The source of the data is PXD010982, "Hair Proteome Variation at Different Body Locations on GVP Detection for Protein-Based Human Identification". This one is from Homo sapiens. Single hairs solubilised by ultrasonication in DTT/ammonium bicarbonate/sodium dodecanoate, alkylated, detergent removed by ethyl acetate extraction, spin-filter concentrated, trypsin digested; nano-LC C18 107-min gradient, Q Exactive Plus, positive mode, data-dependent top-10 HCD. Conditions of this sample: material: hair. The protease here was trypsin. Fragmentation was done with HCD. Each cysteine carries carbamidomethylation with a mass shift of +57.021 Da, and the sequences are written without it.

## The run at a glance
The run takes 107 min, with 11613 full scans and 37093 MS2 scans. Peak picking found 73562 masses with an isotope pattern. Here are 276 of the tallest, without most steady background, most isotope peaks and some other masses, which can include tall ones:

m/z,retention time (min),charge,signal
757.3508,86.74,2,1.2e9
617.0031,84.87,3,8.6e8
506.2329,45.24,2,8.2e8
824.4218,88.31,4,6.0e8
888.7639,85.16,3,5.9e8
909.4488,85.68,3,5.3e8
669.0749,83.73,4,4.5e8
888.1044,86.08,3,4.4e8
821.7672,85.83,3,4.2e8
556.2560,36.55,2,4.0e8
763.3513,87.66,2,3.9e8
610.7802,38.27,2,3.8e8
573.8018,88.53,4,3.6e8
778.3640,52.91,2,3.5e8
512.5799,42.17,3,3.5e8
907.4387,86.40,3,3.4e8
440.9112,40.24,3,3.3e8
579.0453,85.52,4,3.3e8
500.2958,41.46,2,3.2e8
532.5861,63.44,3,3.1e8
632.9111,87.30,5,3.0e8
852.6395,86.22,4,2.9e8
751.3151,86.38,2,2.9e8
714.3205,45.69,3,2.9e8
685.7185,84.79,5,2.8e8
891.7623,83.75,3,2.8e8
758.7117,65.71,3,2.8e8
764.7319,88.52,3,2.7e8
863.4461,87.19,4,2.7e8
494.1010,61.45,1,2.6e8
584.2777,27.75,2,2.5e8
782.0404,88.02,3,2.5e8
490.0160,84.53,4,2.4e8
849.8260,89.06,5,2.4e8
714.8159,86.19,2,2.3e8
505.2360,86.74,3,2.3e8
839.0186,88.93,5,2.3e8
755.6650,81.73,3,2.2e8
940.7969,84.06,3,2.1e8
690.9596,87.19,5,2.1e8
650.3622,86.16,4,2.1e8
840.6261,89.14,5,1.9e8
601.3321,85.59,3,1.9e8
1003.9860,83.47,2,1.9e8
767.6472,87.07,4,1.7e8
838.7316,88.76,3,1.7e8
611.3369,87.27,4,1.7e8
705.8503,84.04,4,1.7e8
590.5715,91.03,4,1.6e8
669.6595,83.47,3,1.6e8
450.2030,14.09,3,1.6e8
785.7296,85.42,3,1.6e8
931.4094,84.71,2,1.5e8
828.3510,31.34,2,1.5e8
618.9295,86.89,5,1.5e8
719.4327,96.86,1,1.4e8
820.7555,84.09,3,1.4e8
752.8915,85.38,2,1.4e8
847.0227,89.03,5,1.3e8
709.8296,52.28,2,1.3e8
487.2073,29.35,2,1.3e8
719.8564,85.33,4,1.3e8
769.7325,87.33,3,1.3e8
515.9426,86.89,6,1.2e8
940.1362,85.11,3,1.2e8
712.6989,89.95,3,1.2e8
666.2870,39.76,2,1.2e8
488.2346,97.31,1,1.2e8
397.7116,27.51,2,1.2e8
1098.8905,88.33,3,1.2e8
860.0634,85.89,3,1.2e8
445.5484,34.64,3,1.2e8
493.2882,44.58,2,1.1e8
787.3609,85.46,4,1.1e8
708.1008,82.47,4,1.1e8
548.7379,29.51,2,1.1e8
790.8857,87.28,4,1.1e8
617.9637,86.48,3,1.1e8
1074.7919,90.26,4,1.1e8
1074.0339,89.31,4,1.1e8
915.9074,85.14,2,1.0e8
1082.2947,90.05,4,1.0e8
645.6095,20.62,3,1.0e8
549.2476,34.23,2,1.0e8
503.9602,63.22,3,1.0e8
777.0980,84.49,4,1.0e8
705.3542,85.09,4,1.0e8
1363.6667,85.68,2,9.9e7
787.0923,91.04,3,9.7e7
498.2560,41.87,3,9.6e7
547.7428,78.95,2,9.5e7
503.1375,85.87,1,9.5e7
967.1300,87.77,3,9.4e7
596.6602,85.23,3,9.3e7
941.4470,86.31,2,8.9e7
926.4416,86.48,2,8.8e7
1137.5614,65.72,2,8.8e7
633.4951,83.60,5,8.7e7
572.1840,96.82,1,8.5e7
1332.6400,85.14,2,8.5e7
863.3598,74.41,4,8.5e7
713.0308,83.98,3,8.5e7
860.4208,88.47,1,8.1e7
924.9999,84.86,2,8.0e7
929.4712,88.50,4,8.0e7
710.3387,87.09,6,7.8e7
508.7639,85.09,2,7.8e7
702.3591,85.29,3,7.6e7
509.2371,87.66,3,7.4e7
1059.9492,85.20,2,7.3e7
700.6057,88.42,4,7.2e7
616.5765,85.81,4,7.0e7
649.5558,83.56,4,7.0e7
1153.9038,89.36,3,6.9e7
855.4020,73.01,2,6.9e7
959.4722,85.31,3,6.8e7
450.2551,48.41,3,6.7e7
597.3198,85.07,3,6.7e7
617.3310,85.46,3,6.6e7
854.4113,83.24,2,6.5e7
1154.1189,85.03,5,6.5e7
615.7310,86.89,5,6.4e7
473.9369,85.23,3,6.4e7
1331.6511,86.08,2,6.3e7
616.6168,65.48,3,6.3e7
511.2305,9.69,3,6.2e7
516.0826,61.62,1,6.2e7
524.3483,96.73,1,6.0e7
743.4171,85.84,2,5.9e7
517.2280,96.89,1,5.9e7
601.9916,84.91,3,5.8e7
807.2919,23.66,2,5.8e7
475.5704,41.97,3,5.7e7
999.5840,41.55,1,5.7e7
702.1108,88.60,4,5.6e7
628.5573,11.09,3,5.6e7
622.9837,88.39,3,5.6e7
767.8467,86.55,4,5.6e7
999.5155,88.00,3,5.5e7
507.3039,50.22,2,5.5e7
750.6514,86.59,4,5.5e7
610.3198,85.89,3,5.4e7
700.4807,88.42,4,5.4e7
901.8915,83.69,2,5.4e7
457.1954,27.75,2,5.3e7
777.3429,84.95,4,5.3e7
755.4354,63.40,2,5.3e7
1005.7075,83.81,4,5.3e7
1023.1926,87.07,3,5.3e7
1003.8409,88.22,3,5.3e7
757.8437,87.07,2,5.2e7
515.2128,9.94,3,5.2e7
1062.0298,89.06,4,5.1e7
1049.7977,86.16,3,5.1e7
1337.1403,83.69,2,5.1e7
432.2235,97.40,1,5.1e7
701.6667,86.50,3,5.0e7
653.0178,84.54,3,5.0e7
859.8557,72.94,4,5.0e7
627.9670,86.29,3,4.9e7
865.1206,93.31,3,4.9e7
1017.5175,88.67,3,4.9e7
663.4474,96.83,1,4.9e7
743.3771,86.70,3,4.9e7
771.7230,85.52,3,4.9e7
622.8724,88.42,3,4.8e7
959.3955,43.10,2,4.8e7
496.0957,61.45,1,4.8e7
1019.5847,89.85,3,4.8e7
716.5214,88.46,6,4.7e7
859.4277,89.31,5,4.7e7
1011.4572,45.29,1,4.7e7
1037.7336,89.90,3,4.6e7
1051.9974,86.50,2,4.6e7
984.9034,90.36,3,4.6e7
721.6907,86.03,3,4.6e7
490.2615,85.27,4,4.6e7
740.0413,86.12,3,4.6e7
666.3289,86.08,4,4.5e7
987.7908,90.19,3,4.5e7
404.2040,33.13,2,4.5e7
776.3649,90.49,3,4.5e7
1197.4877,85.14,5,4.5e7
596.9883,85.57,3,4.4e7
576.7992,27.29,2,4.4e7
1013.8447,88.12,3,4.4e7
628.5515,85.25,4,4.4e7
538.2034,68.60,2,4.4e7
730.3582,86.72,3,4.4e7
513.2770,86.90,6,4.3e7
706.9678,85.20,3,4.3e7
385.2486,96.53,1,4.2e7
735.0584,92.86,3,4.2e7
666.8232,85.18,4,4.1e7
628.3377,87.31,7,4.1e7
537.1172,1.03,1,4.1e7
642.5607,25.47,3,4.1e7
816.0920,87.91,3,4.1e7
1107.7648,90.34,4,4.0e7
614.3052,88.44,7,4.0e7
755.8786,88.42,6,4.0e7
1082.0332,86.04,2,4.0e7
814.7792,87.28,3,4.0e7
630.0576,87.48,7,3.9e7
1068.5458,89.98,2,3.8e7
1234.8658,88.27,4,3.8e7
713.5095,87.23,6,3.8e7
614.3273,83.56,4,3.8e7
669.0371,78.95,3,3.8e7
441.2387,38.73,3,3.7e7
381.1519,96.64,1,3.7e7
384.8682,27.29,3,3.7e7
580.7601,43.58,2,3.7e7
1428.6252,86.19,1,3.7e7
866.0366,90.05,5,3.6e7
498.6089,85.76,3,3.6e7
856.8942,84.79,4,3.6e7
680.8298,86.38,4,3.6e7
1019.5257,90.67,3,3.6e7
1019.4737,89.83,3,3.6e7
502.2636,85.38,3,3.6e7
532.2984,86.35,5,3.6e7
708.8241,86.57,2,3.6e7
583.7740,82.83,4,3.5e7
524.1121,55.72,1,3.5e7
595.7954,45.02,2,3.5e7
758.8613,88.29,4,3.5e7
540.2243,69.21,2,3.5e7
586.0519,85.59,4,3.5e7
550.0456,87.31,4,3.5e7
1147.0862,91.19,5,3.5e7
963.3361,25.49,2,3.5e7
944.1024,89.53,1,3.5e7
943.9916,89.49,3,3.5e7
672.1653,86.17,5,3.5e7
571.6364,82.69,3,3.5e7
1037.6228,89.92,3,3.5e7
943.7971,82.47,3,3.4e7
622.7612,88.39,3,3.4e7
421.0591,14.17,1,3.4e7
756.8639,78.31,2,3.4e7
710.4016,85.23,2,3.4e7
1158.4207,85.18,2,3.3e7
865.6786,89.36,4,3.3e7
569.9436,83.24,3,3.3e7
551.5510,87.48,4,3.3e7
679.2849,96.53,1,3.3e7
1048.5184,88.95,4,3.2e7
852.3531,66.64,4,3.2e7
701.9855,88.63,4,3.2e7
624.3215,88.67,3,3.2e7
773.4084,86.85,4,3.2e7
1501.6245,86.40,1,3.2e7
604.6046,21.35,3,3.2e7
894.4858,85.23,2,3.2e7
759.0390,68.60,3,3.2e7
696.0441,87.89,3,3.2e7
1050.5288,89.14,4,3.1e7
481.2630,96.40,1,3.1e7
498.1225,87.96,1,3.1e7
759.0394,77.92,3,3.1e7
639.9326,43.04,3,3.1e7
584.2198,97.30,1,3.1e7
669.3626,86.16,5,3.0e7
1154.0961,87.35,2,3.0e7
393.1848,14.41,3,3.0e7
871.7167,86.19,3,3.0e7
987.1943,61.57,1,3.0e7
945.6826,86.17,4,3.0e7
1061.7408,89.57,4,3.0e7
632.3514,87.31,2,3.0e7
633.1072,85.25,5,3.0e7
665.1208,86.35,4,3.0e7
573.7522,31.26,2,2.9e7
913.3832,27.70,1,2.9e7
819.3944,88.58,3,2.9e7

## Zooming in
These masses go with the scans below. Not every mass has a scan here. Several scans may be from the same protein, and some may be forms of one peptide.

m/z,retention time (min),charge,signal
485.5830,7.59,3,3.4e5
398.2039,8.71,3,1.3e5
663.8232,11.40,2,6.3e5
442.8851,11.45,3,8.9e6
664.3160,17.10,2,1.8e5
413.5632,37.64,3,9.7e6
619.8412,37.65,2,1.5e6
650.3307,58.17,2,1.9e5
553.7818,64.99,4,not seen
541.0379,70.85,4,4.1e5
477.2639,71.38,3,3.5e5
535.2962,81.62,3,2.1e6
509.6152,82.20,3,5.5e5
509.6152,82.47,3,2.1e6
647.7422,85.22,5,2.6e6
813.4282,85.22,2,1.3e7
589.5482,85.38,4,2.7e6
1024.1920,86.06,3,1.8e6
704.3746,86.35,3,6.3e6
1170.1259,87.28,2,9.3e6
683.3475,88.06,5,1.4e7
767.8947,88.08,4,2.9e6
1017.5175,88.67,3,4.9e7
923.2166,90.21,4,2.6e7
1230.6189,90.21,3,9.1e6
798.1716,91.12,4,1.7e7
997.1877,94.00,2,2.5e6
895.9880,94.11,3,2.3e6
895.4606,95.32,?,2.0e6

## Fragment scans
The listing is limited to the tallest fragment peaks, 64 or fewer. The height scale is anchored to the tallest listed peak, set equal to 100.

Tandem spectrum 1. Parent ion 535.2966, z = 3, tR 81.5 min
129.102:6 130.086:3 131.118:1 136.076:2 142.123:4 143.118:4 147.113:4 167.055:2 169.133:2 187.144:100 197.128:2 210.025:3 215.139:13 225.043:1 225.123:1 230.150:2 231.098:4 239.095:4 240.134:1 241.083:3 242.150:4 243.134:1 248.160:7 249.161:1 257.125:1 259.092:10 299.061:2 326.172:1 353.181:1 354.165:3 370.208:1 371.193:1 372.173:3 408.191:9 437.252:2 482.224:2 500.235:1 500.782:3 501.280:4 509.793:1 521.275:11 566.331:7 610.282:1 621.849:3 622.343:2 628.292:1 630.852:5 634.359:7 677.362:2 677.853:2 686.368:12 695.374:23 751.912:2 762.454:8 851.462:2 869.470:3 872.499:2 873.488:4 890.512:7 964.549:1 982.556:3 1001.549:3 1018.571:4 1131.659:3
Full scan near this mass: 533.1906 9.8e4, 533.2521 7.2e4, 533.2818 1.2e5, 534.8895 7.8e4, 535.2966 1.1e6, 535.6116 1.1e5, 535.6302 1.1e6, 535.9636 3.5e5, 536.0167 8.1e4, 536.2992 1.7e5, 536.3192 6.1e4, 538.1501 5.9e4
Proposed sequence: TIEELQQKILCTK
Assignment confidence: 99%
Peaks accounted for: {"129.102": "y1-18", "130.086": "y1-17", "147.113": "y1", "187.144": "a2", "197.128": "b2-18", "215.139": "b2", "225.123": "internal IE-18", "230.150": "y2-18", "231.098": "internal EE-28", "241.083": "internal EE-18", "242.150": "internal LQ", "243.134": "internal IE", "248.160": "y2", "257.125": "internal QQ", "259.092": "internal EE", "326.172": "b3-18", "353.181": "internal ELQ-18", "354.165": "internal IEE-18", "370.208": "internal LQQ", "371.193": "internal ELQ", "372.173": "internal IEE", "408.191": "y3", "500.235": "internal EELQ", "500.782": "y8-18^2+", "501.280": "y8-17^2+", "509.793": "y8^2+", "521.275": "y4", "566.331": "y9^2+", "621.849": "y10-18^2+", "622.343": "y10-17^2+", "630.852": "y10^2+", "634.359": "y5", "686.368": "y11-18^2+", "695.374": "y11^2+", "751.912": "y12^2+", "762.454": "y6", "872.499": "y7-18", "873.488": "y7-17", "890.512": "y7", "1001.549": "y8-17", "1018.571": "y8", "1131.659": "y9"}

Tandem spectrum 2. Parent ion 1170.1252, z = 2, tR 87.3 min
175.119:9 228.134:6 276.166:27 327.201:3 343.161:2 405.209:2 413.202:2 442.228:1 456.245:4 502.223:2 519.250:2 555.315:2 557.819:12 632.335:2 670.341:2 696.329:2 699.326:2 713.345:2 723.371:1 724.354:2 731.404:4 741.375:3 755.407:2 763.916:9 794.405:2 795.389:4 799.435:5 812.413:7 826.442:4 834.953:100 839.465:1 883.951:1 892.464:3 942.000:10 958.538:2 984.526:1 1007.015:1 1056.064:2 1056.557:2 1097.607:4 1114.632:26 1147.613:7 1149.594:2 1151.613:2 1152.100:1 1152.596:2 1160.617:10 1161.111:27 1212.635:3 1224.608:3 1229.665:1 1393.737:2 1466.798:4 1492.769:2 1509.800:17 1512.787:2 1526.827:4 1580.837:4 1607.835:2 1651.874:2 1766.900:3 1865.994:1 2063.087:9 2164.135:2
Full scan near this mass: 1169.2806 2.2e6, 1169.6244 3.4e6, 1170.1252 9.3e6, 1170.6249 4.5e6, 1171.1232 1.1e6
Proposed sequence: LNVEVDAAPTVDLNRVLNETR selected as M+1
Assignment confidence: 99%
Peaks accounted for: {"175.119": "y1", "228.134": "b2", "276.166": "y2", "327.201": "b3", "343.161": "internal NVE", "405.209": "y3", "413.202": "internal PTVD", "442.228": "internal NVEV", "456.245": "b4", "502.223": "y4-17", "519.250": "y4", "555.315": "b5", "632.335": "y5", "670.341": "b6", "723.371": "b7-18", "724.354": "b7-17", "731.404": "y6", "741.375": "b7", "755.407": "y13-17^2+", "763.916": "y13^2+", "794.405": "b8-18", "795.389": "b8-17", "799.435": "y14^2+", "812.413": "b8", "826.442": "y15-17^2+", "834.953": "y15^2+", "883.951": "y16-17^2+", "892.464": "y16^2+", "942.000": "y17^2+", "984.526": "y8-17", "1056.064": "y19^2+", "1056.557": "y19^2+ iso1", "1097.607": "y9-17", "1114.632": "y9", "1160.617": "precursor-18^2+", "1161.111": "precursor-17^2+", "1212.635": "y10-17", "1224.608": "b12", "1229.665": "y10", "1509.800": "y13-17", "1526.827": "y13", "1580.837": "y14-17", "1607.835": "b15", "1651.874": "y15-17", "1766.900": "y16-17", "2063.087": "b19", "2164.135": "b20"}

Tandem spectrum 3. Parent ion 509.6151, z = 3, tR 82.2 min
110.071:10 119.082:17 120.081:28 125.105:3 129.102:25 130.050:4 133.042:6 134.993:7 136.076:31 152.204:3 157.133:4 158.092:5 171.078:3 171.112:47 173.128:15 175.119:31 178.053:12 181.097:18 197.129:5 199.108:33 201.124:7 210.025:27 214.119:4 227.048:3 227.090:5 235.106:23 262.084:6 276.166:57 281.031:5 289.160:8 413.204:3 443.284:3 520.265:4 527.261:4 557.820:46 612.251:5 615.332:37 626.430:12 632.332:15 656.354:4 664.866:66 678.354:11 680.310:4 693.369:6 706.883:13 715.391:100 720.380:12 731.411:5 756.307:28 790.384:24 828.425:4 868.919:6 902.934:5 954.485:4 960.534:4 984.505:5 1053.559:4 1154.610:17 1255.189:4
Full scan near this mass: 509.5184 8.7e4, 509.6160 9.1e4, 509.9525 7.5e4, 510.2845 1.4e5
Proposed sequence: PTVDLNRVLNETR
Assignment confidence: 99%
Peaks accounted for: {"158.092": "y1-17", "171.112": "a2", "173.128": "internal TV-28", "175.119": "y1", "181.097": "b2-18", "199.108": "b2", "201.124": "internal TV", "276.166": "y2", "413.204": "b4", "557.820": "y9^2+", "615.332": "y10^2+", "632.332": "y5", "656.354": "y11-17^2+", "664.866": "y11^2+", "706.883": "y12-17^2+", "715.391": "y12^2+", "731.411": "y6"}

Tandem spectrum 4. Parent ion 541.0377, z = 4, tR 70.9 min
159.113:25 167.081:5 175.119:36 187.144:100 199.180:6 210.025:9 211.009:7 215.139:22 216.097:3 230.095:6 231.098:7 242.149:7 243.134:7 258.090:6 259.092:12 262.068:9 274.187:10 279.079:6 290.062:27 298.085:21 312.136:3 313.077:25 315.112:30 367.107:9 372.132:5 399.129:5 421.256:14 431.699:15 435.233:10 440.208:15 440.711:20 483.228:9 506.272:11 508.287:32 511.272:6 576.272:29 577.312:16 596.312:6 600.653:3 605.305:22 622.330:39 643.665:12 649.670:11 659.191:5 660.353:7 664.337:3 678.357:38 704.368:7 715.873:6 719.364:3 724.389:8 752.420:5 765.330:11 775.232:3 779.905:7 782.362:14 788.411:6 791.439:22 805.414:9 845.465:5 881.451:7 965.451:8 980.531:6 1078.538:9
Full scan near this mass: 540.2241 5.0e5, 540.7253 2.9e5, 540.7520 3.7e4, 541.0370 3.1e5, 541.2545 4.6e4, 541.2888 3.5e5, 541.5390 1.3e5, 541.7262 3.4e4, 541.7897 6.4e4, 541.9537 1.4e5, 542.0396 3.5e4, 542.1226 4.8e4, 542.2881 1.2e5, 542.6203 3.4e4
Against scan 1, this peptide measures about 557.25 Da heavier. Shared peaks include that scan's b2. Shifted by that mass, divided by the ion's charge: scan 1's y1 to 704.368 (y6 here), y2 to 805.414 (y7 here), y3 to 965.451 (y8 here), y4 to 1078.538 (y9 here), y8^2+ to 788.411 (y13^2+ here).
Proposed sequence: TIEELQQKILCTKSENAR
Assignment confidence: 99%
Peaks accounted for: {"175.119": "y1", "187.144": "a2", "215.139": "b2", "483.228": "y8^2+", "576.272": "y5", "596.312": "y10^2+", "649.670": "y16^3+", "660.353": "y11^2+", "704.368": "y6", "715.873": "y12-17^2+", "724.389": "y12^2+", "779.905": "y13-17^2+", "788.411": "y13^2+", "805.414": "y7", "965.451": "y8", "1078.538": "y9"}

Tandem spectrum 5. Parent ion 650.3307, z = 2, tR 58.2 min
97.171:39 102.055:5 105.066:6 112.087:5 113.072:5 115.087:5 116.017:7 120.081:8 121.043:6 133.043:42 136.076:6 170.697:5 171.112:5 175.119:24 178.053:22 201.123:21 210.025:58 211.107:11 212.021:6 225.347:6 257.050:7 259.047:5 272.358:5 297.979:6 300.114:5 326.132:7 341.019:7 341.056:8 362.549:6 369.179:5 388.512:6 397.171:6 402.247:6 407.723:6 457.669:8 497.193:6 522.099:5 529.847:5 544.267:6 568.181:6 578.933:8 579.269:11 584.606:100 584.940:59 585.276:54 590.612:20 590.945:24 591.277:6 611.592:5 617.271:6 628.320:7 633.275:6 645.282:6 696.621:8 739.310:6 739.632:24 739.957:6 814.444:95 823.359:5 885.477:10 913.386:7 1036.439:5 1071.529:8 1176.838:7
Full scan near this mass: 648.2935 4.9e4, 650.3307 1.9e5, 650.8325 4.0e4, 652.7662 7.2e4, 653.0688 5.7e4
Proposed sequence: EVDAAPTVDLNR
Assignment confidence: 80%
Peaks accounted for: {"102.055": "a1", "112.087": "R-17 immonium", "175.119": "y1", "201.123": "a2", "211.107": "b2-18", "326.132": "b3-18", "397.171": "b4-18", "402.247": "y3", "407.723": "y7^2+", "814.444": "y7", "885.477": "y8", "1071.529": "y10"}

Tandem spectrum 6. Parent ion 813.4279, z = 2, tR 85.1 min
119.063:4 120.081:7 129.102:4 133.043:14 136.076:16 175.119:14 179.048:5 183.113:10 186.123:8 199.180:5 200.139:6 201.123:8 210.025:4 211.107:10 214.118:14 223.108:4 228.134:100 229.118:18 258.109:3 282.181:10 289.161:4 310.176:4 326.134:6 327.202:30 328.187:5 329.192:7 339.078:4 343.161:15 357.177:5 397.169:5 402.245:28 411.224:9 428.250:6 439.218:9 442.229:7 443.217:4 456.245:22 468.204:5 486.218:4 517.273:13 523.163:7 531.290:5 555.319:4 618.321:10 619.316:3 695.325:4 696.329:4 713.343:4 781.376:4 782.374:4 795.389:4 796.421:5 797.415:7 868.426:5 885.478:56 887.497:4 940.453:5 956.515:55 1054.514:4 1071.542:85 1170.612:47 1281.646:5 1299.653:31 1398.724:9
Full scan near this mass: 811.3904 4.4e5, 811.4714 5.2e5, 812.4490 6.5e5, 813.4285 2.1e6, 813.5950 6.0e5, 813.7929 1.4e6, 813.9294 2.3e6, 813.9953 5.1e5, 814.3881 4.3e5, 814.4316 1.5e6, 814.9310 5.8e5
Proposed sequence: LNVEVDAAPTVDLNR
Assignment confidence: 99%
Peaks accounted for: {"175.119": "y1", "183.113": "internal TV-18", "186.123": "internal NV-28", "200.139": "a2", "201.123": "internal TV", "211.107": "b2-17", "214.118": "internal NV", "228.134": "b2", "229.118": "internal VE", "258.109": "internal DAA", "289.161": "y2", "310.176": "b3-17", "327.202": "b3", "328.187": "internal VEV", "343.161": "internal NVE", "357.177": "internal VDAA", "402.245": "y3", "428.250": "a4", "439.218": "b4-17", "442.229": "internal NVEV", "443.217": "internal VEVD", "456.245": "b4", "517.273": "y4", "555.319": "b5", "795.389": "b8-17", "797.415": "y7-17", "885.478": "y8", "956.515": "y9", "1054.514": "y10-17", "1071.542": "y10", "1170.612": "y11", "1281.646": "y12-18", "1299.653": "y12", "1398.724": "y13"}

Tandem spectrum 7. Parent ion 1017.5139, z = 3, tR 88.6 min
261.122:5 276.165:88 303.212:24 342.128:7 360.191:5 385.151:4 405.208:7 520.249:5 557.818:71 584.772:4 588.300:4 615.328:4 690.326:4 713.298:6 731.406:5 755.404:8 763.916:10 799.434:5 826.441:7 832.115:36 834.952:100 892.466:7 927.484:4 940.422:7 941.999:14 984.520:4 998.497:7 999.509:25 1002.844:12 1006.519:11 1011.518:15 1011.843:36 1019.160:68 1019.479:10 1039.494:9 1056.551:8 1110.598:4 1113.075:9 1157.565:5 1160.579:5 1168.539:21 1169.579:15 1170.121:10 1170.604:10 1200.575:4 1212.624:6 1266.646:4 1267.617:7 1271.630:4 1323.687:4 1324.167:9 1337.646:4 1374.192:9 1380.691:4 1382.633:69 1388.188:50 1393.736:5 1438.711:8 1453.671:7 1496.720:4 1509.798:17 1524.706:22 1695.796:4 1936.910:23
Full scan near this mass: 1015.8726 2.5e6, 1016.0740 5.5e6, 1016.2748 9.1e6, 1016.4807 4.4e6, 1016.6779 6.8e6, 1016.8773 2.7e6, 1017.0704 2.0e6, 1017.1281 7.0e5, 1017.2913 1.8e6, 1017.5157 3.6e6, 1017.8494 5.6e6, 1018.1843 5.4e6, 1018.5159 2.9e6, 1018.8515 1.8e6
Compared with scan 3, this peptide measures about 1523.70 Da heavier. Shared peaks include that scan's y2, y6, y9^2+ and y10^2+. Moved by the same mass: scan 3's b4 to 1936.910 (b18 here).
Proposed sequence: CQ[Ammonia-loss]LGDRLNVEVDAAPTVDLNRVLNETR
Assignment confidence: 70%
Peaks accounted for: {"276.165": "y2", "385.151": "b3", "405.208": "y3", "520.249": "b9^2+", "557.818": "y9^2+", "584.772": "b10^2+", "615.328": "y10^2+", "713.298": "b6", "731.406": "y6", "755.404": "y13-17^2+", "763.916": "y13^2+", "799.434": "y14^2+", "826.441": "y15-17^2+", "834.952": "y15^2+", "892.466": "y16^2+", "940.422": "b8", "941.999": "y17^2+", "984.520": "y8-17", "1006.519": "y18^2+", "1011.518": "precursor-18^3+", "1011.843": "precursor-17^3+", "1039.494": "b9", "1113.075": "y20^2+", "1160.579": "b21^2+", "1168.539": "b10", "1212.624": "y10-17", "1266.646": "b23^2+", "1267.617": "b11", "1382.633": "b12", "1388.188": "b25^2+", "1438.711": "b26^2+", "1453.671": "b13", "1496.720": "a14", "1509.798": "y13-17", "1524.706": "b14", "1936.910": "b18"}

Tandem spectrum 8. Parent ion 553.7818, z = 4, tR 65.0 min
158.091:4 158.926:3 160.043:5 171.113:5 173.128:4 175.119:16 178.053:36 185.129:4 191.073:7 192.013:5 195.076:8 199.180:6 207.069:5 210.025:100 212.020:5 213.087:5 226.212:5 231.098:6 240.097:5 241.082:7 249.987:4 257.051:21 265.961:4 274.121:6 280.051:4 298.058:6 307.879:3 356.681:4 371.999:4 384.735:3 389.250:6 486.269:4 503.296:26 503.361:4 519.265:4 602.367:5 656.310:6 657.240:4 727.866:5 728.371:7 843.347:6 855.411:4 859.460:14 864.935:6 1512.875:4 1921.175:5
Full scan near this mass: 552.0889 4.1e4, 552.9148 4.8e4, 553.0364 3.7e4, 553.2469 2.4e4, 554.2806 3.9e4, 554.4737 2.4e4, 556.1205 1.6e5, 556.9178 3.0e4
Proposed sequence: EELLCLKSNHEQEVNTLR
Assignment confidence: 90%
Peaks accounted for: {"158.091": "y1-17", "175.119": "y1", "231.098": "a2", "241.082": "b2-18", "389.250": "y3", "486.269": "y4-17", "503.296": "y4", "602.367": "y5", "727.866": "y12^2+", "728.371": "y12^2+ iso1", "855.411": "b14^2+", "859.460": "y7"}

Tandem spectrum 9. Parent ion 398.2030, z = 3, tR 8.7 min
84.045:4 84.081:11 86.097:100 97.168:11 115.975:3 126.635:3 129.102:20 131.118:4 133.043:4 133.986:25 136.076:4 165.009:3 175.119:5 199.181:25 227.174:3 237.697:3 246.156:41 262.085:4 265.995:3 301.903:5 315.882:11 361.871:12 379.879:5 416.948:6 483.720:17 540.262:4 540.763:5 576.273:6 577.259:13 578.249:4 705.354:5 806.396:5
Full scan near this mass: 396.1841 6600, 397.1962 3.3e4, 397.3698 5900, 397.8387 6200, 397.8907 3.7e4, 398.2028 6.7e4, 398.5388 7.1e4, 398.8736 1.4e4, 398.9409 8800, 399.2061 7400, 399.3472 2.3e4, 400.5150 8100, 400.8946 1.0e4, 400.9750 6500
Proposed sequence: ILCTKSEN[Deamidated]AR
Assignment confidence: 99%
Peaks accounted for: {"84.045": "E-18 immonium", "84.081": "K-17 immonium", "86.097": "L/I immonium", "133.043": "C(cam) immonium", "175.119": "y1", "199.181": "a2", "227.174": "b2", "246.156": "y2", "262.085": "internal CT", "483.720": "y8^2+", "540.262": "y9^2+", "577.259": "y5", "705.354": "y6", "806.396": "y7"}

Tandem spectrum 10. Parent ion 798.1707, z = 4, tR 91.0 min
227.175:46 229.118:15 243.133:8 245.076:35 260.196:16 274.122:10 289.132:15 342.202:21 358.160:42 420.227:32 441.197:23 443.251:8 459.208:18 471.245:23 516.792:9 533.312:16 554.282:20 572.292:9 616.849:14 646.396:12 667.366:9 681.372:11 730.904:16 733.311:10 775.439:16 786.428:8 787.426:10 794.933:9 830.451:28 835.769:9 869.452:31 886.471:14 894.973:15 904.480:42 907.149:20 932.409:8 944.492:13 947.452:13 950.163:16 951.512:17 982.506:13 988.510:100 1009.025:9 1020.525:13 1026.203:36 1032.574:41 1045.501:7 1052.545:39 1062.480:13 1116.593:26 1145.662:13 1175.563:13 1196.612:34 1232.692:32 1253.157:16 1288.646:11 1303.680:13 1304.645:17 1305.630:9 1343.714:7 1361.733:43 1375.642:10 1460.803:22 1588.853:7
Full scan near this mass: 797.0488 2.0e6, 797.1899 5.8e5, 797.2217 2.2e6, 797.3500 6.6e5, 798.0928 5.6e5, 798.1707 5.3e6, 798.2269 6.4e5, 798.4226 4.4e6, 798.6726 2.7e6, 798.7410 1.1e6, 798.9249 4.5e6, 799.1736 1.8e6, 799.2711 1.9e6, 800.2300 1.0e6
Proposed sequence: ILDELTLCKSDLEAQVESLKEELLCLK
Assignment confidence: 50%
Close rivals: ILDELTLCKSDLEAQVESLKEELICLK (50%)
The I/L forms fit the peaks equally well.
Peaks accounted for, taking the likeliest candidate: {"227.175": "b2", "229.118": "internal LD", "243.133": "internal EL", "245.076": "internal DE", "260.196": "y2", "274.122": "internal LC", "289.132": "internal CK", "342.202": "b3", "358.160": "internal LDE", "420.227": "y3", "443.251": "a4", "459.208": "internal DELT", "471.245": "b4", "516.792": "y8^2+", "533.312": "y4", "616.849": "y10^2+", "646.396": "y5", "667.366": "b6-18", "681.372": "y11^2+", "730.904": "y12^2+", "775.439": "y6", "786.428": "y13-17^2+", "794.933": "y13^2+", "830.451": "y14^2+", "835.769": "y21^3+", "869.452": "y22^3+", "894.973": "y15^2+", "904.480": "y7", "907.149": "y23^3+", "950.163": "y24^3+", "951.512": "y16^2+", "988.510": "y25^3+", "1009.025": "y17^2+", "1026.203": "y26^3+", "1032.574": "y8", "1052.545": "y18^2+", "1116.593": "y19^2+", "1145.662": "y9", "1196.612": "y20^2+", "1232.692": "y10", "1253.157": "y21^2+", "1288.646": "b11", "1303.680": "y22^2+", "1343.714": "y11-18", "1361.733": "y11", "1460.803": "y12", "1588.853": "y13"}

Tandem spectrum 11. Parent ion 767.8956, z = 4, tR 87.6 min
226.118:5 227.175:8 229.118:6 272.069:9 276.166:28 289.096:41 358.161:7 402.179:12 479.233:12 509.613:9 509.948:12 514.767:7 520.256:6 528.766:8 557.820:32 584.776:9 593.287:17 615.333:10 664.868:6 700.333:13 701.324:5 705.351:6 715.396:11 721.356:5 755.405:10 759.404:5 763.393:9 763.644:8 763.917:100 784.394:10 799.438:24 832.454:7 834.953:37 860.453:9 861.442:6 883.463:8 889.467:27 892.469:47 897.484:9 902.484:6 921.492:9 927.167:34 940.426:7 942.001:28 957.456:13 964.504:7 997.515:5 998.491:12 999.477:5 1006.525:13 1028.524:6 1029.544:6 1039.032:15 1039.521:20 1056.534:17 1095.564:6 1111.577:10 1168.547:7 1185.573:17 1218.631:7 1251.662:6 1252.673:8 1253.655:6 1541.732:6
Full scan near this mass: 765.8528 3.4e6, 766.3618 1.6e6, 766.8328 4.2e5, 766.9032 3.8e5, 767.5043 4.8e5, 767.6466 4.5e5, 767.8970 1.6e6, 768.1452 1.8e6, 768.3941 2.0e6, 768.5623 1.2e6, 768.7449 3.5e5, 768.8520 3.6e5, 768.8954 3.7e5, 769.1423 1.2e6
Proposed sequence: CQLGDRLNVEVDAAPTVDLNRVLNETR selected as M+1
Assignment confidence: 99%
Peaks accounted for: {"229.118": "internal VE", "272.069": "b2-17", "276.166": "y2", "289.096": "b2", "402.179": "b3", "479.233": "b8^2+", "509.613": "y13^3+", "509.948": "y13^3+ iso1", "520.256": "b9-17^2+", "528.766": "b9^2+", "557.820": "y9^2+", "584.776": "b10-17^2+", "593.287": "b10^2+", "615.333": "y10^2+", "664.868": "y11^2+", "700.333": "b12^2+", "715.396": "y12^2+", "755.405": "y13-17^2+", "763.393": "precursor-17^4+", "763.644": "precursor-17^4+ iso1", "763.917": "y13^2+", "799.438": "y14^2+", "834.953": "y15^2+", "883.463": "y16-18^2+", "889.467": "y24^3+", "892.469": "y16^2+", "927.167": "y25^3+", "940.426": "b8-17", "942.001": "y17^2+", "957.456": "b8", "997.515": "y18-18^2+", "1006.525": "y18^2+", "1028.524": "a9", "1056.534": "b9", "1168.547": "b10-17", "1185.573": "b10", "1218.631": "b22^2+", "1541.732": "b14"}

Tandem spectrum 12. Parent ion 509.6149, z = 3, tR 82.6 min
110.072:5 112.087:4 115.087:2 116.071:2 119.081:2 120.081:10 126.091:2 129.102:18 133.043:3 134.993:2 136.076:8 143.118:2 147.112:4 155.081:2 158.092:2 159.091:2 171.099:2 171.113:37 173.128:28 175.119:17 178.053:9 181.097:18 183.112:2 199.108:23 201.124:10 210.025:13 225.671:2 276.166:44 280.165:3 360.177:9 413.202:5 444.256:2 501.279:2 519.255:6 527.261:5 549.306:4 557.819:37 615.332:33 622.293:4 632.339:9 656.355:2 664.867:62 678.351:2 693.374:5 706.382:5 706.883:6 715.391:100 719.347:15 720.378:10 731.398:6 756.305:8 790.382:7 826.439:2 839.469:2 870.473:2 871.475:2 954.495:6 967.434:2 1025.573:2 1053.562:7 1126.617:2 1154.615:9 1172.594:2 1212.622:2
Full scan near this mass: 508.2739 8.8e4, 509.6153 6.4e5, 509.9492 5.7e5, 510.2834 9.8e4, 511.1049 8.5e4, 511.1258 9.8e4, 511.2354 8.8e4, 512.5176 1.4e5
The same precursor as scan 3 and at about the same time. Shared peaks include scan 3's y1, y2, y5, y6, y9^2+, y10^2+, y11^2+ and y12^2+.
Proposed sequence: PTVDLNRVLNETR
Assignment confidence: 99%
Peaks accounted for: {"112.087": "R-17 immonium", "158.092": "y1-17", "171.113": "a2", "173.128": "internal TV-28", "175.119": "y1", "181.097": "b2-18", "183.112": "internal TV-18", "199.108": "b2", "201.124": "internal TV", "276.166": "y2", "280.165": "b3-18", "413.202": "b4", "444.256": "y7^2+", "501.279": "y8^2+", "519.255": "y4", "549.306": "y9-17^2+", "557.819": "y9^2+", "615.332": "y10^2+", "632.339": "y5", "656.355": "y11-17^2+", "664.867": "y11^2+", "706.382": "y12-18^2+", "706.883": "y12-17^2+", "715.391": "y12^2+", "731.398": "y6", "870.473": "y7-17", "1212.622": "y10-17"}

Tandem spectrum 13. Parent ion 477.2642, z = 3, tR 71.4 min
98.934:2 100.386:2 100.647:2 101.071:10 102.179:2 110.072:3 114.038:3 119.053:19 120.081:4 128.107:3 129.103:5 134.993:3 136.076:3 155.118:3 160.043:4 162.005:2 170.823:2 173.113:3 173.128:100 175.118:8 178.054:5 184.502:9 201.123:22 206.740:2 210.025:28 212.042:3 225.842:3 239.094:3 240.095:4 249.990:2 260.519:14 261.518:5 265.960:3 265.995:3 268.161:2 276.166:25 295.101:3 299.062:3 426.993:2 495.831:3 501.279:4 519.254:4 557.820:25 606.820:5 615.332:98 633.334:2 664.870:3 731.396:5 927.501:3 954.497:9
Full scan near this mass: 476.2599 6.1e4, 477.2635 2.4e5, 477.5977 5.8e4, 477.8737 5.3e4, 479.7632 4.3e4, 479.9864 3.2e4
Compared with scan 12, this peptide measures about 97.05 Da lighter. Recurring here: that scan's y1, y2, y4, y6, y8^2+, y9^2+, y10^2+ and y11^2+.
Proposed sequence: TVDLNRVLNETR
Assignment confidence: 99%
Peaks accounted for: {"173.128": "a2", "175.118": "y1", "201.123": "b2", "276.166": "y2", "501.279": "y8^2+", "519.254": "y4", "557.820": "y9^2+", "606.820": "y10-17^2+", "615.332": "y10^2+", "664.870": "y11^2+", "731.396": "y6"}

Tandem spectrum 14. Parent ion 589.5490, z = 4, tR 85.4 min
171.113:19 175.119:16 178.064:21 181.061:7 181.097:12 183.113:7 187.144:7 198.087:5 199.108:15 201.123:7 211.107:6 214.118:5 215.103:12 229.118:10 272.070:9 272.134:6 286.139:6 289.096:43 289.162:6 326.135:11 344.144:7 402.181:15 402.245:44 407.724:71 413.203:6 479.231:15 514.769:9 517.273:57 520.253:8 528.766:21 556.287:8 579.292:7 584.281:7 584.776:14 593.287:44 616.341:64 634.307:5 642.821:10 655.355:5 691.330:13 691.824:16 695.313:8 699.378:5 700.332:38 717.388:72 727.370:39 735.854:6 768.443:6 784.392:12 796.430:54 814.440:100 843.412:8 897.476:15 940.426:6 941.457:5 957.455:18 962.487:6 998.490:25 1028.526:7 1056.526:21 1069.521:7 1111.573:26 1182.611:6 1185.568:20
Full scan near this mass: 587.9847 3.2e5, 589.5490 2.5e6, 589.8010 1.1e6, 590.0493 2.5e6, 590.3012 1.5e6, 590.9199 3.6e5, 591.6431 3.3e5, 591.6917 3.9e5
Against scan 6, the neutral mass is about 729.33 Da heavier. The peaks in common include that scan's y1, y2, y3 and y4. Moved by the same mass: scan 6's b2 to 957.455 (b8 here), b3 to 1056.526 (b9 here), b4 to 1185.568 (b10 here).
Proposed sequence: CQLGDRLNVEVDAAPTVDLNR
Assignment confidence: 99%
Peaks accounted for: {"171.113": "internal LG", "175.119": "y1", "181.097": "internal PT-18", "183.113": "internal TV-18", "199.108": "internal PT", "201.123": "internal TV", "211.107": "internal VE-18", "214.118": "internal NV", "215.103": "internal VD", "229.118": "internal VE", "272.070": "b2-17", "272.134": "y2-17", "286.139": "internal LGD", "289.096": "b2", "289.162": "y2", "326.135": "internal EVD-18", "344.144": "internal EVD", "402.181": "b3", "402.245": "y3", "407.724": "y7^2+", "413.203": "b7-18^2+", "479.231": "b8^2+", "517.273": "y4", "520.253": "b9-17^2+", "528.766": "b9^2+", "584.281": "b10-18^2+", "584.776": "b10-17^2+", "593.287": "b10^2+", "616.341": "y5", "634.307": "b11-17^2+", "642.821": "b11^2+", "691.330": "b12-18^2+", "691.824": "b12-17^2+", "699.378": "y6-18", "700.332": "b12^2+", "717.388": "y6", "735.854": "b13^2+", "796.430": "y7-18", "814.440": "y7", "843.412": "b7", "940.426": "b8-17", "957.455": "b8", "1028.526": "a9", "1056.526": "b9", "1185.568": "b10"}

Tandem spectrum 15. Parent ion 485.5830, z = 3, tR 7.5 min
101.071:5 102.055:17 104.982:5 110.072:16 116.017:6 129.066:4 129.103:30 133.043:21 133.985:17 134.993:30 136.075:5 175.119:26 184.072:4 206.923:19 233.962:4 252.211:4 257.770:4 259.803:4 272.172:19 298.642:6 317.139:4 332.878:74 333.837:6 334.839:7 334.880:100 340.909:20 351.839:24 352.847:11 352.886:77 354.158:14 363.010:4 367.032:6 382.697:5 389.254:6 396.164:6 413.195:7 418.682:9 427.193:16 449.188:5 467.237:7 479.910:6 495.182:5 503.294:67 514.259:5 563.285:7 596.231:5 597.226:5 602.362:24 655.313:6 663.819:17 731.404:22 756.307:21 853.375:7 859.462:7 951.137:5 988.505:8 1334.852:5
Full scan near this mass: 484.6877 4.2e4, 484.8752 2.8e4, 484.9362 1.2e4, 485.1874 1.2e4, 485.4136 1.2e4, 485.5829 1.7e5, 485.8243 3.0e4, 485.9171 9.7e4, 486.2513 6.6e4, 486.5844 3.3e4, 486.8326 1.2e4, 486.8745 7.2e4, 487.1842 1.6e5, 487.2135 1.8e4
Against scan 8, the neutral mass is about 757.37 Da lighter. Recurring here: that scan's y1, y3, y4, y5 and y7.
Proposed sequence: KSNHEQEVNTLR
Assignment confidence: 99%
Peaks accounted for: {"101.071": "Q immonium", "102.055": "E immonium", "110.072": "H immonium", "175.119": "y1", "298.642": "b5^2+", "354.158": "b6-17^2+", "389.254": "y3", "418.682": "b7-17^2+", "427.193": "b7^2+", "467.237": "b4", "479.910": "precursor-17^3+", "503.294": "y4", "563.285": "y9^2+", "602.362": "y5", "655.313": "y11-17^2+", "663.819": "y11^2+", "731.404": "y6", "853.375": "b7", "859.462": "y7", "988.505": "y8"}

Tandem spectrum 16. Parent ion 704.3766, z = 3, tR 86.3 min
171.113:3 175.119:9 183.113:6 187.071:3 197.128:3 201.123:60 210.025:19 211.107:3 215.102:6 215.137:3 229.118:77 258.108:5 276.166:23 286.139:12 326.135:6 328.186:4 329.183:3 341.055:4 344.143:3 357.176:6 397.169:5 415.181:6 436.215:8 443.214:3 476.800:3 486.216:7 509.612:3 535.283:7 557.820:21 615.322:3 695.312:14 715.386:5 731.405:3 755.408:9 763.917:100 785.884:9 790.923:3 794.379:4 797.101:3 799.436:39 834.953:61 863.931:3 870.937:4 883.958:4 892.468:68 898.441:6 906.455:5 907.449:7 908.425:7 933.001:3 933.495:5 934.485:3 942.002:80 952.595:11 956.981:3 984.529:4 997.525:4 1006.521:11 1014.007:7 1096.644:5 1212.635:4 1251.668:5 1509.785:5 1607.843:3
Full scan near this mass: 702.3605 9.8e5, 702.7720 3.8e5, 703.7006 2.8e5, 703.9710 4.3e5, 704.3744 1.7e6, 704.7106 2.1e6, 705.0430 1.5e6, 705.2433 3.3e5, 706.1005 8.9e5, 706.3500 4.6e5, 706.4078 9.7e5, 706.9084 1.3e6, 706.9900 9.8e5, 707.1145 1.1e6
Compared with scan 3, the neutral mass is about 584.28 Da heavier. Recurring here: scan 3's y1, y2, y6, y9^2+ and y12^2+.
Proposed sequence: VEVDAAPTVDLNRVLNETR
Assignment confidence: 99%
Peaks accounted for: {"175.119": "y1", "187.071": "internal DA", "201.123": "a2", "211.107": "b2-18", "215.102": "internal VD", "229.118": "b2", "258.108": "internal DAA", "276.166": "y2", "286.139": "internal VDA", "326.135": "internal EVD-18", "328.186": "b3", "344.143": "internal EVD", "357.176": "internal LNE", "415.181": "internal EVDA", "443.214": "b4", "557.820": "y9^2+", "715.386": "y12^2+", "731.405": "y6", "755.408": "y13-17^2+", "763.917": "y13^2+", "790.923": "y14-17^2+", "799.436": "y14^2+", "834.953": "y15^2+", "883.958": "y16-17^2+", "892.468": "y16^2+", "933.001": "y17-18^2+", "933.495": "y17-17^2+", "942.002": "y17^2+", "984.529": "y8-17", "997.525": "y18-18^2+", "1006.521": "y18^2+", "1212.635": "y10-17"}

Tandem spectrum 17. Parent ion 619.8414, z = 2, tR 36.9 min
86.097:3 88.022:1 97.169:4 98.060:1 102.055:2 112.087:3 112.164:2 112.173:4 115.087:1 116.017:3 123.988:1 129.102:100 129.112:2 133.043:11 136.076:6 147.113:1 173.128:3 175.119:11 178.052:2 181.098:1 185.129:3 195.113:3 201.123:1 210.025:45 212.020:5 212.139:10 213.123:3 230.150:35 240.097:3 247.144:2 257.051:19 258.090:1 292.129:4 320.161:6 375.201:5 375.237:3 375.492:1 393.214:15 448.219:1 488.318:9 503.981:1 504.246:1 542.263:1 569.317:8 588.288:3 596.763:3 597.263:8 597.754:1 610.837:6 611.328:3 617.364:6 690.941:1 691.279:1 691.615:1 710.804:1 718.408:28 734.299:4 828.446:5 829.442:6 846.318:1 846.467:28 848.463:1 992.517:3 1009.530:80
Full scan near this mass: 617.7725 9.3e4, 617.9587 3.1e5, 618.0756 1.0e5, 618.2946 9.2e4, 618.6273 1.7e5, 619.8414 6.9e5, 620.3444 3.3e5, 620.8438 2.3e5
Proposed sequence: TKYQTELSLR
Assignment confidence: 99%
Peaks accounted for: {"86.097": "L/I immonium", "102.055": "E immonium", "112.087": "R-17 immonium", "129.112": "R immonium", "136.076": "Y immonium", "173.128": "internal LS-28", "175.119": "y1", "201.123": "internal LS", "212.139": "b2-18", "213.123": "b2-17", "230.150": "b2", "292.129": "internal YQ", "375.201": "b3-18", "375.237": "y3", "393.214": "b3", "488.318": "y4", "504.246": "b4-17", "569.317": "y9^2+", "610.837": "precursor-18^2+", "611.328": "precursor-17^2+", "617.364": "y5", "718.408": "y6", "829.442": "y7-17", "846.467": "y7", "1009.530": "y8"}

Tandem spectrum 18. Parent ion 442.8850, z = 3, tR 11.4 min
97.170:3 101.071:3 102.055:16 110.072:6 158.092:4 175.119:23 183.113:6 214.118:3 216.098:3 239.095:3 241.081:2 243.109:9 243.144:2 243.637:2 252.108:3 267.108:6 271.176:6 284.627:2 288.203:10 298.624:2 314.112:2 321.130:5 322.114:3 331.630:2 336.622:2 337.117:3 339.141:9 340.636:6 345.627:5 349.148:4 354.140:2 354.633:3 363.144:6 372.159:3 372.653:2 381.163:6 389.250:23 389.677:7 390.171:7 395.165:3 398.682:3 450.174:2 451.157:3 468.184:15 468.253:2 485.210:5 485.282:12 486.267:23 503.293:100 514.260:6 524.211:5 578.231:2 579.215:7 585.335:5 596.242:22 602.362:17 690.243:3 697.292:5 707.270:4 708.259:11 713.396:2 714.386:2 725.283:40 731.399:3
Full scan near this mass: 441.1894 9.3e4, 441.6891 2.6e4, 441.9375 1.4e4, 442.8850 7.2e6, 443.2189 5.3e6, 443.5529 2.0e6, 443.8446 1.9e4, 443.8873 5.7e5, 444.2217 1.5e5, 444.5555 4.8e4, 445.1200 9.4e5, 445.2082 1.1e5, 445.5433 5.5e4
Against scan 15, the neutral mass is about 128.09 Da lighter. Recurring here: that scan's y1, y3, y4, y5 and y6. Moved by the same mass, divided by the ion's charge: that scan's b4 to 339.141 (b3 here), b7 to 725.283 (b6 here), b7^2+ to 363.144 (b6^2+ here).
Proposed sequence: SNHEQEVNTLR
Assignment confidence: 99%
Peaks accounted for: {"101.071": "Q immonium", "102.055": "E immonium", "110.072": "H immonium", "158.092": "y1-17", "175.119": "y1", "214.118": "internal VN", "216.098": "internal NT", "243.144": "y4-18^2+", "243.637": "y4-17^2+", "252.108": "internal NH", "267.108": "internal HE", "271.176": "y2-17", "288.203": "y2", "298.624": "b5^2+", "321.130": "b3-18", "322.114": "b3-17", "339.141": "b3", "354.140": "b6-18^2+", "354.633": "b6-17^2+", "363.144": "b6^2+", "389.250": "y3", "395.165": "internal HEQ", "450.174": "b4-18", "451.157": "b4-17", "468.184": "b4", "485.282": "y4-18", "486.267": "y4-17", "503.293": "y4", "524.211": "internal HEQE", "578.231": "b5-18", "579.215": "b5-17", "585.335": "y5-17", "596.242": "b5", "602.362": "y5", "697.292": "a6", "707.270": "b6-18", "708.259": "b6-17", "713.396": "y6-18", "725.283": "b6", "731.399": "y6"}

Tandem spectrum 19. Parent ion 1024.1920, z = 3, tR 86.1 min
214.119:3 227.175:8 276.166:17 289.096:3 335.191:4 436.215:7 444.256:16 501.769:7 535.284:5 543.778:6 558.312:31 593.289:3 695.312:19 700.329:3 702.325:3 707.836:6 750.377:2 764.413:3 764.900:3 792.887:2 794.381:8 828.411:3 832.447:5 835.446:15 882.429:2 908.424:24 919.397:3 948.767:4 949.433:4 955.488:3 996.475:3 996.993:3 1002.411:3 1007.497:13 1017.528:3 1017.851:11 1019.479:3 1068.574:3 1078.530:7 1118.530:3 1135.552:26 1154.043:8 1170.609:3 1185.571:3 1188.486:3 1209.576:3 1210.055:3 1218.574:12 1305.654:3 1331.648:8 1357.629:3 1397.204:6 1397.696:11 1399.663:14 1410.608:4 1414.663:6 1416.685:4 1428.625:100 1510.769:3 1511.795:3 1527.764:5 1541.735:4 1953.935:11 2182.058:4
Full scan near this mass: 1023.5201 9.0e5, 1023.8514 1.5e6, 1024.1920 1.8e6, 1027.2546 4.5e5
Proposed sequence: CQLGDRLNVEVDAAPTVDLN[Deamidated]RVLNETR selected as M+2
Assignment confidence: 75%
Peaks accounted for: {"276.166": "y2", "289.096": "b2", "444.256": "y7^2+", "501.769": "y8^2+", "558.312": "y9^2+", "593.289": "b10^2+", "700.329": "b12^2+", "764.413": "y13^2+", "835.446": "y15^2+", "1017.851": "precursor-17^3+", "1185.571": "b10", "1397.204": "b25^2+", "1397.696": "b25^2+ iso1", "1399.663": "b12", "1510.769": "y13-17", "1541.735": "b14", "1953.935": "b18", "2182.058": "b20"}

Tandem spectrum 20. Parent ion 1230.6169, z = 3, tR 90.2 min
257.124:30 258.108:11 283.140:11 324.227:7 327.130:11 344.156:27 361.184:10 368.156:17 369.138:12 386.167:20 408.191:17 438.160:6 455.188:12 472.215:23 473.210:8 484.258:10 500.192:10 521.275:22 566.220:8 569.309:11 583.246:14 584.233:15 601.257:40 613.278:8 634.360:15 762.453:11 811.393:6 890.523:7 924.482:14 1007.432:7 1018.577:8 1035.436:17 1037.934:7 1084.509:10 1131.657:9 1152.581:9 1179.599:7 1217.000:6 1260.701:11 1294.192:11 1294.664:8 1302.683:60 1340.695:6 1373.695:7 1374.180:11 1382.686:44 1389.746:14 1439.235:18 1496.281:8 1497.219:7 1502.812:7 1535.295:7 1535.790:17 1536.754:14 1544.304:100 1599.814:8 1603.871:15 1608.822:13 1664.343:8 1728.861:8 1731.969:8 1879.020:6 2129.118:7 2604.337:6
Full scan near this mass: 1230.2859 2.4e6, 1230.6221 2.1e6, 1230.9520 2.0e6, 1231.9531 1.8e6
Proposed sequence: SQQQEPLLCPSYQSYFKTIEELQQKILCTK selected as M+2
Assignment confidence: 99%
Peaks accounted for: {"257.124": "internal QQ", "258.108": "internal QE", "324.227": "internal PLL", "327.130": "b3-17", "344.156": "b3", "368.156": "internal QQE-18", "386.167": "internal QQE", "408.191": "y3", "455.188": "b4-17", "472.215": "b4", "484.258": "internal PLLC", "521.275": "y4", "583.246": "b5-18", "584.233": "b5-17", "601.257": "b5", "634.360": "y5", "762.453": "y6", "811.393": "b7", "890.523": "y7", "924.482": "b8", "1018.577": "y8", "1084.509": "b9", "1131.657": "y9", "1260.701": "y10", "1302.683": "y21^2+", "1373.695": "y22-18^2+", "1374.180": "y22-17^2+", "1382.686": "y22^2+", "1389.746": "y11", "1439.235": "y23^2+", "1502.812": "y12", "1535.295": "y25-18^2+", "1535.790": "y25-17^2+", "1544.304": "y25^2+", "1599.814": "y26-18^2+", "1603.871": "y13", "1608.822": "y26^2+", "1664.343": "y27-17^2+", "1731.969": "y14", "1879.020": "y15", "2129.118": "y17", "2604.337": "y21"}

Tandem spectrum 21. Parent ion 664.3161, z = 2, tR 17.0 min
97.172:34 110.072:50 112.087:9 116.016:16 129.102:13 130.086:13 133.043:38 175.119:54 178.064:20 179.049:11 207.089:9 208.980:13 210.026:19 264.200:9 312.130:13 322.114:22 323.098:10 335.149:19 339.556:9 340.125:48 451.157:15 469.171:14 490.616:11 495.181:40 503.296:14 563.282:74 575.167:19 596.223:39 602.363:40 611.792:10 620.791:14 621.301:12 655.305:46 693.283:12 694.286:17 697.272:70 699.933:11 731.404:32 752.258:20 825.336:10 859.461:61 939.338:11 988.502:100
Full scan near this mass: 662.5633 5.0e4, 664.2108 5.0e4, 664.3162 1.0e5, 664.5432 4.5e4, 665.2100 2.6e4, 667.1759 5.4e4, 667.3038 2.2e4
Relative to scan 18, the neutral mass is about 0.98 Da heavier. Recurring here: that scan's y1, y4, y5 and y6. Shifted by that mass: scan 18's b3 to 340.125, b4 to 469.171.
Proposed sequence: SN[Deamidated]HEQEVNTLR
Assignment confidence: 98%
Peaks accounted for: {"110.072": "H immonium", "112.087": "R-17 immonium", "175.119": "y1", "312.130": "a3", "322.114": "b3-18", "323.098": "b3-17", "340.125": "b3", "451.157": "b4-18", "469.171": "b4", "503.296": "y4", "563.282": "y9^2+", "602.363": "y5", "611.792": "y10-18^2+", "620.791": "y10^2+", "655.305": "precursor-18^2+", "731.404": "y6", "825.336": "b7", "859.461": "y7", "988.502": "y8"}

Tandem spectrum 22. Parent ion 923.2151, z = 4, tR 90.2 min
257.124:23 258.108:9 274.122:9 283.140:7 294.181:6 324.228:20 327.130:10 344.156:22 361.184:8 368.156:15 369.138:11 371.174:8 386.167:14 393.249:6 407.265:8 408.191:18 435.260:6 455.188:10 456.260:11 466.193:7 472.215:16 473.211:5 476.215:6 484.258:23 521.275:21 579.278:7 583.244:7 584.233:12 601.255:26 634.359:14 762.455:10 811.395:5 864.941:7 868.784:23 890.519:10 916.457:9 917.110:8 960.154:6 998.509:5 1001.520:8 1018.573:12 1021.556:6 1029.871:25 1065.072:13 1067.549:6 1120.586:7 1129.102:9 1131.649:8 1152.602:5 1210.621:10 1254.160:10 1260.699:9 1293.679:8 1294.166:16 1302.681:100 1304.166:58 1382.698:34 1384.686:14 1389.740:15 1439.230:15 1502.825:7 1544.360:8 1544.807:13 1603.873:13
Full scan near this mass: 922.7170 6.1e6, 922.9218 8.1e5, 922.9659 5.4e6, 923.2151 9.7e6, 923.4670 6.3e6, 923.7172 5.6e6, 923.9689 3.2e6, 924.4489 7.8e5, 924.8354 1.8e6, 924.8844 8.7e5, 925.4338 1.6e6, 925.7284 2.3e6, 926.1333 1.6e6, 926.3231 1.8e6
Proposed sequence: SQQQEPLLCPSYQSYFKTIEELQQKILCTK selected as M+2
Assignment confidence: 99%
Peaks accounted for: {"257.124": "internal QQ", "258.108": "internal QE", "274.122": "internal LC", "324.228": "internal PLL", "327.130": "b3-17", "344.156": "b3", "368.156": "internal QQE-18", "371.174": "internal LCP", "386.167": "internal QQE", "408.191": "y3", "455.188": "b4-17", "466.193": "internal SYQS", "472.215": "b4", "476.215": "internal PSYQ", "484.258": "internal PLLC", "521.275": "y4", "583.244": "b5-18", "584.233": "b5-17", "601.255": "b5", "634.359": "y5", "762.455": "y6", "811.395": "b7", "868.784": "y21^3+", "890.519": "y7", "1018.573": "y8", "1021.556": "y16^2+", "1029.871": "y25^3+", "1065.072": "y17^2+", "1120.586": "y18-17^2+", "1129.102": "y18^2+", "1131.649": "y9", "1210.621": "y19^2+", "1254.160": "y20^2+", "1260.699": "y10", "1293.679": "y21-18^2+", "1294.166": "y21-17^2+", "1302.681": "y21^2+", "1382.698": "y22^2+", "1389.740": "y11", "1439.230": "y23^2+", "1502.825": "y12", "1603.873": "y13"}

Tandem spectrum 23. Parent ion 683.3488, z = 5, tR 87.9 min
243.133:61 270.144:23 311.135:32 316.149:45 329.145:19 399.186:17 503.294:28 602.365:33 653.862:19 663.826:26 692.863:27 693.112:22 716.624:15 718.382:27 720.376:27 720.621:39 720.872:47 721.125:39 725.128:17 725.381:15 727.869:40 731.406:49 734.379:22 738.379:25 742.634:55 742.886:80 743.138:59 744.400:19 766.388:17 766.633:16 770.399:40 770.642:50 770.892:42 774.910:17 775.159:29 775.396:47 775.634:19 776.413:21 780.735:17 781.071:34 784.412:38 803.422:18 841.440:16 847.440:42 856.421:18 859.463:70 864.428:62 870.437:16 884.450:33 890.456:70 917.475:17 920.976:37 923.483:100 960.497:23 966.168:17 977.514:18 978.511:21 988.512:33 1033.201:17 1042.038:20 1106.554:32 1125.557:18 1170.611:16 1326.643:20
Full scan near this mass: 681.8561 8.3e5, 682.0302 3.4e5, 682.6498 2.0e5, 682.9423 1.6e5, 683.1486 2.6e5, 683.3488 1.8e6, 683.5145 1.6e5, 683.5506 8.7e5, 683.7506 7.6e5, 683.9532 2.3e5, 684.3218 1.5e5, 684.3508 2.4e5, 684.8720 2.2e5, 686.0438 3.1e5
Proposed sequence: SDLEAQVESLKEELLCLKSNHEQEVNTLR selected as M+1
Assignment confidence: 99%
Peaks accounted for: {"243.133": "internal LE", "311.135": "internal EAQ-18", "316.149": "b3", "329.145": "internal EAQ", "503.294": "y4", "602.365": "y5", "663.826": "y11^2+", "727.869": "y12^2+", "731.406": "y6", "775.396": "y13-18^2+", "780.735": "y19^3+", "781.071": "y19^3+ iso1", "784.412": "y13^2+", "847.440": "y21^3+", "859.463": "y7", "864.428": "y14^2+", "890.456": "y22^3+", "920.976": "y15^2+", "923.483": "y23^3+", "966.168": "y24^3+", "977.514": "y16^2+", "988.512": "y8", "1042.038": "y17^2+", "1106.554": "y18^2+", "1125.557": "y9", "1170.611": "y19^2+", "1326.643": "y11"}

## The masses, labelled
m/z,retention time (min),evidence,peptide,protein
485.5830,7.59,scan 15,KSNHEQEVNTLR,KRT31 (or a close relative)
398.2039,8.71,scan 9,ILCTKSEN[Deamidated]AR,KRT31 (or a close relative)
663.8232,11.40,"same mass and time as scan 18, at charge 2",SNHEQEVNTLR,KRT31 (or a close relative)
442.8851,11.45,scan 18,SNHEQEVNTLR,KRT31 (or a close relative)
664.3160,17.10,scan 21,SN[Deamidated]HEQEVNTLR,KRT31 (or a close relative)
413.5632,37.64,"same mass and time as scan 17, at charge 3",TKYQTELSLR,KRT31 (or a close relative)
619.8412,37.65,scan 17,TKYQTELSLR,KRT31 (or a close relative)
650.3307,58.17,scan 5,EVDAAPTVDLNR (uncertain),"KRT31 (or a close relative), if the peptide is right"
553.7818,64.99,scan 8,EELLCLKSNHEQEVNTLR,KRT31 (or a close relative)
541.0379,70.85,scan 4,TIEELQQKILCTKSENAR,KRT31 (or a close relative)
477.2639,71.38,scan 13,TVDLNRVLNETR,KRT31 (or a close relative)
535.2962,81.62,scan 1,TIEELQQKILCTK,KRT31 (or a close relative)
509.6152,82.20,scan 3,PTVDLNRVLNETR,KRT31 (or a close relative)
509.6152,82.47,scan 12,PTVDLNRVLNETR,KRT31 (or a close relative)
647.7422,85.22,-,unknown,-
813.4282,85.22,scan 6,LNVEVDAAPTVDLNR,KRT31 (or a close relative)
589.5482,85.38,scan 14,CQLGDRLNVEVDAAPTVDLNR,KRT31 (or a close relative)
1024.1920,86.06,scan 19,CQLGDRLNVEVDAAPTVDLN[Deamidated]RVLNETR selected as M+2 (uncertain),"KRT31 (or a close relative), if the peptide is right"
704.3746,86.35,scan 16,VEVDAAPTVDLNRVLNETR,KRT31 (or a close relative)
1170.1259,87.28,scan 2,LNVEVDAAPTVDLNRVLNETR selected as M+1,KRT31 (or a close relative)
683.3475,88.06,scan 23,SDLEAQVESLKEELLCLKSNHEQEVNTLR selected as M+1,KRT31 (or a close relative)
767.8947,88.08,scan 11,CQLGDRLNVEVDAAPTVDLNRVLNETR selected as M+1,KRT31 (or a close relative)
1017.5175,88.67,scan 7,CQ[Ammonia-loss]LGDRLNVEVDAAPTVDLNRVLNETR (uncertain),"KRT31 (or a close relative), if the peptide is right"
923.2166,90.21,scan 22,SQQQEPLLCPSYQSYFKTIEELQQKILCTK selected as M+2,KRT31 (or a close relative)
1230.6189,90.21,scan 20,SQQQEPLLCPSYQSYFKTIEELQQKILCTK selected as M+2,KRT31 (or a close relative)
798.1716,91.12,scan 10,ILDELTLCKSDLEAQVESLKEELLCLK (I or L uncertain),KRT31 (or a close relative)
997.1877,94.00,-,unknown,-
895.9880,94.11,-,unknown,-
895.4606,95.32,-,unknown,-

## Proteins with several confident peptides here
- Scans 1, 2, 3, 4, 6, 8, 9, 10, 11, 12, 13, 14, 15, 16, 17, 18, 20, 21, 22 and 23: 17 peptides of Keratin, type I cuticular Ha1 (KRT31, Q15323). These scans cover residues 92-126, 143-152 and 165-229 of its 416 residues. 1 of the peptides could also come from a close relative. Scans 5, 7 and 19 may belong here too.